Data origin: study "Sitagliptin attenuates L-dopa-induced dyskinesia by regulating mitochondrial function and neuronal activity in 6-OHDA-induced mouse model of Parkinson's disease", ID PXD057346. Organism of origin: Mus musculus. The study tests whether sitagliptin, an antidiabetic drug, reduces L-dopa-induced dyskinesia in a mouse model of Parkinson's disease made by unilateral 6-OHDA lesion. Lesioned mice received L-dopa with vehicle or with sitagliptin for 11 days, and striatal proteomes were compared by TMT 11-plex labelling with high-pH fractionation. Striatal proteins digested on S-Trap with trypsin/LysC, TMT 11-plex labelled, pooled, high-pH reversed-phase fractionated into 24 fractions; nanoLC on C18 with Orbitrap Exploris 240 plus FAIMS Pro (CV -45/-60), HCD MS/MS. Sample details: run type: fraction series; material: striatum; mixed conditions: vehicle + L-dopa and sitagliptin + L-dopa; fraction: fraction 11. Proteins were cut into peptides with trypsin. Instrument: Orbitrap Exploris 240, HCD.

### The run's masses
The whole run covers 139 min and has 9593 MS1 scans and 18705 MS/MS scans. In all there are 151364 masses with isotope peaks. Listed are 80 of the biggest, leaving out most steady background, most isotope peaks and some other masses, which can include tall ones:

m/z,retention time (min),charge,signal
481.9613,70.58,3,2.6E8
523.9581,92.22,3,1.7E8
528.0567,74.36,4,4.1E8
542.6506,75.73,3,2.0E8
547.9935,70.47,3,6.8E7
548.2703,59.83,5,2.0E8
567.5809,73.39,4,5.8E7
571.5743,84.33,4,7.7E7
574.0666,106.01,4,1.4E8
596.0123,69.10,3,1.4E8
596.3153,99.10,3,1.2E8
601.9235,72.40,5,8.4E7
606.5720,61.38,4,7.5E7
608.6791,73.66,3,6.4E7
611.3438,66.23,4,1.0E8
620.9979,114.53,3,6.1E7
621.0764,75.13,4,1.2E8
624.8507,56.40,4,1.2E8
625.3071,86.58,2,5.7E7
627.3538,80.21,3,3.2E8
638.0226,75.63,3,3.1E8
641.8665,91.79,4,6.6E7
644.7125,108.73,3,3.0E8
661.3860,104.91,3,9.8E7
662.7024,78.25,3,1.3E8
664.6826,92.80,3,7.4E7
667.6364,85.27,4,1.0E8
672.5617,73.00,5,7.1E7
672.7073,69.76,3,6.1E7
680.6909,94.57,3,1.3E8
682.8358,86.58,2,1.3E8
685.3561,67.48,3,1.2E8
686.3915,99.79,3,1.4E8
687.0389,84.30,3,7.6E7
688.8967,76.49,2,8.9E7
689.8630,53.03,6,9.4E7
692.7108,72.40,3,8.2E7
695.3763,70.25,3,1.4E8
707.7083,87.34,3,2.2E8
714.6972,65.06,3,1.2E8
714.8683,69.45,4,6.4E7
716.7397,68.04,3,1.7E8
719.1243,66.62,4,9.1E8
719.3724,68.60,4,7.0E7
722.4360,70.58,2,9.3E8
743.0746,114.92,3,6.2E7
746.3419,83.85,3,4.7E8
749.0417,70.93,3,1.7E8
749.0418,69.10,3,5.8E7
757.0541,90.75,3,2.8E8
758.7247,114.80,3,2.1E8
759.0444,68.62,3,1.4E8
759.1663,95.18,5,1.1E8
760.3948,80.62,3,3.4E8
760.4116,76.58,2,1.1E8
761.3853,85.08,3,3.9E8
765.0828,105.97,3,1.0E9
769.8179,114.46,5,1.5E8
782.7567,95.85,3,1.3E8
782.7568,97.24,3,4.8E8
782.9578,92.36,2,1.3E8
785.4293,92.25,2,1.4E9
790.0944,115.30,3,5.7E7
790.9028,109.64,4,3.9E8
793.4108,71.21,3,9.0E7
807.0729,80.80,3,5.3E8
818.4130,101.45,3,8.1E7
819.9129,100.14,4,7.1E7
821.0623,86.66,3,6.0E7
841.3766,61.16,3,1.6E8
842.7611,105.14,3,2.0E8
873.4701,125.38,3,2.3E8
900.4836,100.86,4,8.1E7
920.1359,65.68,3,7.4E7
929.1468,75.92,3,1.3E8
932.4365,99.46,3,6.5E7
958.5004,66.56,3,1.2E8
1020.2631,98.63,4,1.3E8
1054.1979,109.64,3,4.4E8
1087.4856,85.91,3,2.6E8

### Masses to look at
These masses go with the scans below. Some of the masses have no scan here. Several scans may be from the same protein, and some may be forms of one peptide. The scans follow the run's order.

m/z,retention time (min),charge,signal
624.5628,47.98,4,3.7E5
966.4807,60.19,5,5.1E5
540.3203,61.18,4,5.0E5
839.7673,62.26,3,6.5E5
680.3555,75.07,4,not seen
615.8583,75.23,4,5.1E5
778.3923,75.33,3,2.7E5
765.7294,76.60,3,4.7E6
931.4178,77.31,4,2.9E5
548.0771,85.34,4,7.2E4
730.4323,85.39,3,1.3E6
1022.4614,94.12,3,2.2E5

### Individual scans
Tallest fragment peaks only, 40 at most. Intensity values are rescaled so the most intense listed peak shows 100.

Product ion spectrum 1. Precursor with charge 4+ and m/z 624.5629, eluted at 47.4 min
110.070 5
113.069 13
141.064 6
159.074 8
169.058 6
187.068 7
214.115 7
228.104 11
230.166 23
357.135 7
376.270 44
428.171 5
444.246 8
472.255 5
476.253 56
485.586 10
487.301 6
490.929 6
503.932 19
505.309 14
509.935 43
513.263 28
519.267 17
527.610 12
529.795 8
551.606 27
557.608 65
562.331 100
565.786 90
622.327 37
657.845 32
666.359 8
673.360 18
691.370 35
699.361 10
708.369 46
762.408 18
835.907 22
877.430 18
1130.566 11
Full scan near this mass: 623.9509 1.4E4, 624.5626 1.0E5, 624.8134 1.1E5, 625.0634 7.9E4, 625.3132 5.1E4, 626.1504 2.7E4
Peaks accounted for: none made
Best hit: no confident match

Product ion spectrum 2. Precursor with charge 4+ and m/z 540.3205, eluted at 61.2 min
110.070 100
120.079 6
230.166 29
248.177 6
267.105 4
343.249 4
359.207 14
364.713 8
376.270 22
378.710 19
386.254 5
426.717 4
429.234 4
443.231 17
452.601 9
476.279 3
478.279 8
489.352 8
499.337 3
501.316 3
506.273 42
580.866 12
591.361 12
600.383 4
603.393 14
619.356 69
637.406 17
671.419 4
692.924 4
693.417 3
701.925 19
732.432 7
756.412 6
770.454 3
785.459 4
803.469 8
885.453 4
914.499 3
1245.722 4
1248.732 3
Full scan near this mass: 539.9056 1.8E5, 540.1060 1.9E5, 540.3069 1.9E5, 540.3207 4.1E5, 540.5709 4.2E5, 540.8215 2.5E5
Peaks accounted for: 376.270 y1 +K[+229.1629], 489.352 y2 +I, 603.393 y3 +N, 732.432 y4 +E, 803.469 y5 +A, 580.866 y6^2+ +K[+229.1629], 637.406 y7^2+ +L, 701.925 y8^2+ +E, 770.454 y9^2+ +H, 359.207 b1 +[+229.1629]-E, 506.273 b2 +F, 619.356 b3 +L, 756.412 b4 +H, 378.710 b4^2+, 885.453 b5 +E, 443.231 b5^2+, 452.601 b7^3+ +LK[+229.1629], 476.279 b8^3+ +A, 785.459 y5-H2O, 692.924 y8-H2O^2+, 693.417 y8-NH3^2+, 478.279 a2, 591.361 a3, 267.105 internal-HE, 600.383 internal-ELK[+229.1629], 671.419 internal-ELK[+229.1629]A, 110.070 H immonium, 120.079 F immonium, 230.166 cleaved tag
Best hit: [+229.1629]-EFLHELK[+229.1629]AENIK[+229.1629]
ID confidence: 99%
Protein: Glutamate carboxypeptidase 2 (Folh1, O35409)

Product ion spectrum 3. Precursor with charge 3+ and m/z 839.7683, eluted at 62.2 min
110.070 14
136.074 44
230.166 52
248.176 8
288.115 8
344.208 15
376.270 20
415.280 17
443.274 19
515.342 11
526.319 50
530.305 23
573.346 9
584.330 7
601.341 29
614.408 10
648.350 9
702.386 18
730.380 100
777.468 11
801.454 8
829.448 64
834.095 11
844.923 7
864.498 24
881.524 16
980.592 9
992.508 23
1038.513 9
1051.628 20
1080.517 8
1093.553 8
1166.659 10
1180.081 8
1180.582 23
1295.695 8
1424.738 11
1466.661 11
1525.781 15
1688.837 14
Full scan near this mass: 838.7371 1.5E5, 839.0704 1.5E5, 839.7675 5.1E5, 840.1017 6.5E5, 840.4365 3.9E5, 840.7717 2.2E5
Peaks accounted for: 376.270 y1 +K[+229.1629], 881.524 y5, 980.592 y6 +V, 1051.628 y7 +A, 526.319 y7^2+, 1166.659 y8 +D, 1295.695 y9 +E, 648.350 y9^2+, 1424.738 y10 +E, 1525.781 y11 +T, 1688.837 y12 +Y, 844.923 y12^2+, 344.208 b2 +[+229.1629]-GG, 443.274 b3 +V, 530.305 b4 +S, 601.341 b5 +A, 730.380 b6 +E, 829.448 b7 +V, 992.508 b8 +Y, 1093.553 b9 +T, 1466.661 b12 +EED, 515.342 y2-NH3, 614.408 y3-NH3, 777.468 y4-NH3, 864.498 y5-NH3, 415.280 a3, 573.346 a5, 702.386 a6, 801.454 a7, 834.095 p-NH3^3+, 288.115 internal-SAE, 136.074 Y immonium, 230.166 cleaved tag
Best hit: [+229.1629]-GGVSAEVYTEEDAVSYVRK[+229.1629]
ID confidence: 99%
Protein: cAMP-dependent protein kinase type I-beta regulatory subunit (Prkar1b, P12849)

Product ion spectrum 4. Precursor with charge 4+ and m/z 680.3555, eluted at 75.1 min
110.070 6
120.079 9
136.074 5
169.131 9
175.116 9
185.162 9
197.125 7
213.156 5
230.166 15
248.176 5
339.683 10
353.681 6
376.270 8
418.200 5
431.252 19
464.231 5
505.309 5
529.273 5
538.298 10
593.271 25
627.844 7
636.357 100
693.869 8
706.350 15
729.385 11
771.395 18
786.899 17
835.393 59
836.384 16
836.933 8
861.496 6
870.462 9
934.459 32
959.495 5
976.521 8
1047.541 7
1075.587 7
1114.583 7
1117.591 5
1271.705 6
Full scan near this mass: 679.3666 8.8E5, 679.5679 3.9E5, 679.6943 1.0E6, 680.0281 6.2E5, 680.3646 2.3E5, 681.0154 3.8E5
Peaks accounted for: 175.116 y1 +R, 861.496 y5, 431.252 y5^2+, 976.521 y6 +D, 1075.587 y7 +V, 538.298 y7^2+, 1271.705 y9 +PV, 636.357 y9^2+, 693.869 y10^2+ +D, 729.385 y11^2+ +A, 786.899 y12^2+ +D, 464.231 b2 +[+229.1629]-SM[+15.9949], 593.271 b3 +E, 706.350 b4 +I, 835.393 b5 +E, 934.459 b6 +V, 1047.541 b7 +L, 959.495 y6-NH3, 627.844 y9-NH3^2+, 529.273 b3-CH4SO, 771.395 b5-CH4SO, 870.462 b6-CH4SO, 169.131 internal-PV-CO, 185.162 internal-VL-CO, 197.125 internal-PV, 213.156 internal-VL, 230.166 cleaved tag
Best hit: [+229.1629]-SM[+15.9949]EIEVLVDADPVVDNSQK[+229.1629]R
ID confidence: 99%
Protein: Cytosolic acyl coenzyme A thioester hydrolase (Acot7, Q91V12)

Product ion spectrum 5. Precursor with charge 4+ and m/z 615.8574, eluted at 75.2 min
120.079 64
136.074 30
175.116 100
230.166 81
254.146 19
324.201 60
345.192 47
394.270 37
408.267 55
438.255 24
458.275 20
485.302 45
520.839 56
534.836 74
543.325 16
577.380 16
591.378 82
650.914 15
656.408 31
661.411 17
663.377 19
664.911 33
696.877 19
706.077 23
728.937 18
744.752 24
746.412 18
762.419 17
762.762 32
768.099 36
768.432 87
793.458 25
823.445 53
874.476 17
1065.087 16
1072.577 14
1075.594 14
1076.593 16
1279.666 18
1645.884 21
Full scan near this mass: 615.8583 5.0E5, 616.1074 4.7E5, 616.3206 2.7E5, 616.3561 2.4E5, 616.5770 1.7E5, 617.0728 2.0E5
Peaks accounted for: 175.116 y1 +R, 324.201 y3^2+ +K[+229.1629]D, 762.419 y4 +D, 438.255 y5^2+ +L, 1279.666 y8 +FQE, 696.877 y9^2+ +L, 746.412 y10^2+ +V, 1645.884 y12 +PG, 823.445 y12^2+, 706.077 y14^3+ +LK[+229.1629], 345.192 b1 +[+229.1629]-D, 458.275 b2 +L, 408.267 b3^2+ +K[+229.1629], 485.302 b5^2+ +PG, 534.836 b6^2+ +V, 591.378 b7^2+ +L, 664.911 b8^2+ +F, 728.937 b9^2+ +Q, 793.458 b10^2+ +E, 254.146 internal-PGV, 120.079 F immonium, 230.166 cleaved tag
Best hit: [+229.1629]-DLK[+229.1629]PGVLFQELDK[+229.1629]DR
ID confidence: 99%
Protein: Ubiquitin-protein ligase E3B (Ube3b, Q9ES34)

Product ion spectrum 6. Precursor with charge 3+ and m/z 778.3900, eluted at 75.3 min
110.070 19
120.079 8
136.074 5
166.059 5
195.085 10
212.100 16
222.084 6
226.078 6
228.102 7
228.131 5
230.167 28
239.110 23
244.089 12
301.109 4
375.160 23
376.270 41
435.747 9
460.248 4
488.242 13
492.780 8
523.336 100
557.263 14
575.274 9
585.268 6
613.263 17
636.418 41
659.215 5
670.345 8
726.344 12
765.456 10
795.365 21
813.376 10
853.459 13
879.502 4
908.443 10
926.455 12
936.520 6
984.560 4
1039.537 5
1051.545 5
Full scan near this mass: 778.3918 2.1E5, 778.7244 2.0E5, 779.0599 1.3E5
Peaks accounted for: 376.270 y1 +K[+229.1629], 523.336 y2 +F, 636.418 y3 +I, 765.456 y4 +E, 879.502 y5 +N, 936.520 y6 +G, 1051.545 y7 +D, 239.110 b2 +TH, 613.263 b5 +PNY, 726.344 b6 +I, 813.376 b7 +S, 926.455 b8 +I, 1039.537 b9 +I, 460.248 y6-NH3^2+, 795.365 b7-H2O, 908.443 b8-H2O, 585.268 a5, 212.100 internal-PN, 226.078 internal-NE-H2O, 228.131 internal-IN, 244.089 internal-NE, 301.109 internal-GNE, 375.160 internal-PNY, 488.242 internal-PNYI, 575.274 internal-PNYIS, 110.070 H immonium, 120.079 F immonium, 136.074 Y immonium, 230.167 cleaved tag
Best hit: THPNYISIINEDGNEIFK[+229.1629]
ID confidence: 99%
Protein: Glutamate carboxypeptidase 2 (Folh1, O35409)

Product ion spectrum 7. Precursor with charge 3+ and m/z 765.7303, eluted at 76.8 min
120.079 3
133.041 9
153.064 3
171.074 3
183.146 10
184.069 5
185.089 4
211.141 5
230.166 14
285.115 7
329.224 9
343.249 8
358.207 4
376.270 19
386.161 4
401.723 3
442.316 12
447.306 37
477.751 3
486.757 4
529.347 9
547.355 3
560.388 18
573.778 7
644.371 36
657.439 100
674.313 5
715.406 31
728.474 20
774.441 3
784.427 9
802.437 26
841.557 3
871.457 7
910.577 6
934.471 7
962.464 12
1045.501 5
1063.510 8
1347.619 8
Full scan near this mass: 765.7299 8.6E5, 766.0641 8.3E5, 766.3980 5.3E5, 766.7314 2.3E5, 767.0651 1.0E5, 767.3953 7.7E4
Peaks accounted for: none made
Best hit: no confident match

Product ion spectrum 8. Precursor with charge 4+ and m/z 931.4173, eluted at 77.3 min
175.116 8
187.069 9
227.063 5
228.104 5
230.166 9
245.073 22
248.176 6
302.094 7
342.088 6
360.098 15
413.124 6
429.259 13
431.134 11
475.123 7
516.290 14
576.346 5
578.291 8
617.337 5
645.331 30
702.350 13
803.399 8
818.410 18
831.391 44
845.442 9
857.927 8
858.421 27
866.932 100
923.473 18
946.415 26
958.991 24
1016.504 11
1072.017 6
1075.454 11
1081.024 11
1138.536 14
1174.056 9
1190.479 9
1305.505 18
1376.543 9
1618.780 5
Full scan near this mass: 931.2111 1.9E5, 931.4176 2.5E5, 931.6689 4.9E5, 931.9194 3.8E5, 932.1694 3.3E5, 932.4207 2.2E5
Peaks accounted for: 175.116 y1 +R, 818.410 y14^2+, 866.932 y15^2+ +P, 578.291 y15^3+, 923.473 y16^2+ +L, 958.991 y17^2+ +A, 1016.504 y18^2+ +D, 1081.024 y19^2+ +E, 1138.536 y20^2+ +D, 1174.056 y21^2+ +A, 429.259 b3 +[+229.1629]-AGA, 516.290 b4 +S, 645.331 b5 +E, 702.350 b6 +G, 831.391 b7 +E, 946.415 b8 +D, 1075.454 b9 +E, 1190.479 b10 +D, 1305.505 b11 +D, 1376.543 b12 +A, 1618.780 y14-NH3, 857.927 y15-H2O^2+, 858.421 y15-NH3^2+, 1072.017 y19-H2O^2+, 617.337 a5, 803.399 a7, 187.069 internal-EG, 227.063 internal-ED-H2O, 245.073 internal-ED, 302.094 internal-GED, 342.088 internal-DED-H2O, 360.098 internal-DED, 431.134 internal-EGED, 475.123 internal-DEDD, 230.166 cleaved tag
Best hit: [+229.1629]-AGASEGEDEDDAADEDALPPYSELELSRGELSR
ID confidence: 99%
Protein: Immunoglobulin-like domain-containing receptor 2 (Ildr2, B5TVM2)

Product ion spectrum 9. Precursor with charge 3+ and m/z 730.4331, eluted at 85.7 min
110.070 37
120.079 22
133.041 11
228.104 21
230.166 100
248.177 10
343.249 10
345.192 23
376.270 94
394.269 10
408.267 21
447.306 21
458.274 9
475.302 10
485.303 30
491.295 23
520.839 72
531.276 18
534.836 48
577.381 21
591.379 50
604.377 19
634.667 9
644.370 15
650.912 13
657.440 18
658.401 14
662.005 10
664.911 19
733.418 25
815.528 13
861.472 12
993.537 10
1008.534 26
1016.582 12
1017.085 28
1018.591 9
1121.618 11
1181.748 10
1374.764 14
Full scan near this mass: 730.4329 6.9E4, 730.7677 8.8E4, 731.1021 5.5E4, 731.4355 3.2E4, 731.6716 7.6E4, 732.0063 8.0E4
Relative to scan 5, this peptide measures about 271.12 Da lighter. The peaks in common include scan 5's b1, b2, b3^2+, b5^2+, b6^2+, b7^2+ and b8^2+. Shifted by that mass: scan 5's y4 to 491.295 (y2 here), y8 to 1008.534 (y6 here), y12 to 1374.764 (y10 here).
Peaks accounted for: 376.270 y1 +K[+229.1629], 491.295 y2 +D, 604.377 y3 +L, 733.418 y4 +E, 861.472 y5 +Q, 1008.534 y6 +F, 1121.618 y7 +L, 1374.764 y10 +PGV, 345.192 b1 +[+229.1629]-D, 458.274 b2 +L, 815.528 b3 +K[+229.1629], 408.267 b3^2+, 485.303 b5^2+ +PG, 534.836 b6^2+ +V, 1181.748 b7 +L, 591.379 b7^2+, 664.911 b8^2+ +F, 120.079 F immonium, 230.166 cleaved tag
Best hit: [+229.1629]-DLK[+229.1629]PGVLFQELDK[+229.1629]
ID confidence: 99%
Protein: Ubiquitin-protein ligase E3B (Ube3b, Q9ES34)

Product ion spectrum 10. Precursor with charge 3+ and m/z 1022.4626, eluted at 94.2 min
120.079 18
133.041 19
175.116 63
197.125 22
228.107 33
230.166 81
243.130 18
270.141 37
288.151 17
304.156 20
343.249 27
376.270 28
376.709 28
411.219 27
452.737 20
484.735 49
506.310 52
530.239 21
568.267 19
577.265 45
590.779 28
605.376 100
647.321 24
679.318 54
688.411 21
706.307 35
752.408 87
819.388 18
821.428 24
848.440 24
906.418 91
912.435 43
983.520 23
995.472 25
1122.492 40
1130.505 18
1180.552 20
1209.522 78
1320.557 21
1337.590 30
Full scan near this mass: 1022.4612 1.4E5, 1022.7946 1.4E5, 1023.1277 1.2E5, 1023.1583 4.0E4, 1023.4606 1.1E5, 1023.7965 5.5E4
Peaks accounted for: 175.116 y1 +R, 304.156 y2 +E, 577.265 y4 +C[+57.0215]L, 706.307 y5 +E, 819.388 y6 +L, 906.418 y7 +S, 1122.492 y9 +TD, 1209.522 y10 +S, 1337.590 y11 +Q, 343.249 b1 +[+229.1629]-L, 506.310 b2 +Y, 605.376 b3 +V, 752.408 b4 +M[+15.9949], 912.435 b5 +C[+57.0215], 1130.505 b7 +M[+15.9949]A, 1320.557 y11-NH3, 688.411 b4-CH4SO, 848.440 b5-CH4SO, 995.472 b6-CH4SO, 1180.552 b8-CH4SO, 243.130 internal-LE, 133.041 C(cam) immonium, 230.166 cleaved tag
Best hit: [+229.1629]-LYVM[+15.9949]C[+57.0215]M[+15.9949]ANLEELQSTDSLEC[+57.0215]LER
ID confidence: 99%
Protein: Integrator complex subunit 14 (Ints14, Q8R3P6)

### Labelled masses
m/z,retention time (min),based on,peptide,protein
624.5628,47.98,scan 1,no label,-
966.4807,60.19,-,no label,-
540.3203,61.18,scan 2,[+229.1629]-EFLHELK[+229.1629]AENIK[+229.1629],Folh1
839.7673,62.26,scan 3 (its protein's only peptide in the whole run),[+229.1629]-GGVSAEVYTEEDAVSYVRK[+229.1629],Prkar1b (rests on one peptide)
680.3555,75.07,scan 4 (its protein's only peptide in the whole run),[+229.1629]-SM[+15.9949]EIEVLVDADPVVDNSQK[+229.1629]R,Acot7 (rests on one peptide)
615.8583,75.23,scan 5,[+229.1629]-DLK[+229.1629]PGVLFQELDK[+229.1629]DR,Ube3b
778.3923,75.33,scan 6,THPNYISIINEDGNEIFK[+229.1629],Folh1
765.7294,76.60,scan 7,no label,-
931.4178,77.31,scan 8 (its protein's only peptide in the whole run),[+229.1629]-AGASEGEDEDDAADEDALPPYSELELSRGELSR,Ildr2 (rests on one peptide)
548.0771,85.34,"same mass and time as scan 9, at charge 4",[+229.1629]-DLK[+229.1629]PGVLFQELDK[+229.1629],Ube3b
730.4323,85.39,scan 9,[+229.1629]-DLK[+229.1629]PGVLFQELDK[+229.1629],Ube3b
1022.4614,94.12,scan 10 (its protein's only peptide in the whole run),[+229.1629]-LYVM[+15.9949]C[+57.0215]M[+15.9949]ANLEELQSTDSLEC[+57.0215]LER,Ints14 (rests on one peptide)

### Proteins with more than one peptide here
- Scans 2 and 6: 2 peptides of Glutamate carboxypeptidase 2 (Folh1, O35409). These scans cover residues 62-73 and 125-142 of its 752 residues.
- Scans 5 and 9: 2 peptides of Ubiquitin-protein ligase E3B (Ube3b, Q9ES34). These scans cover residues 622-636 of its 1070 residues.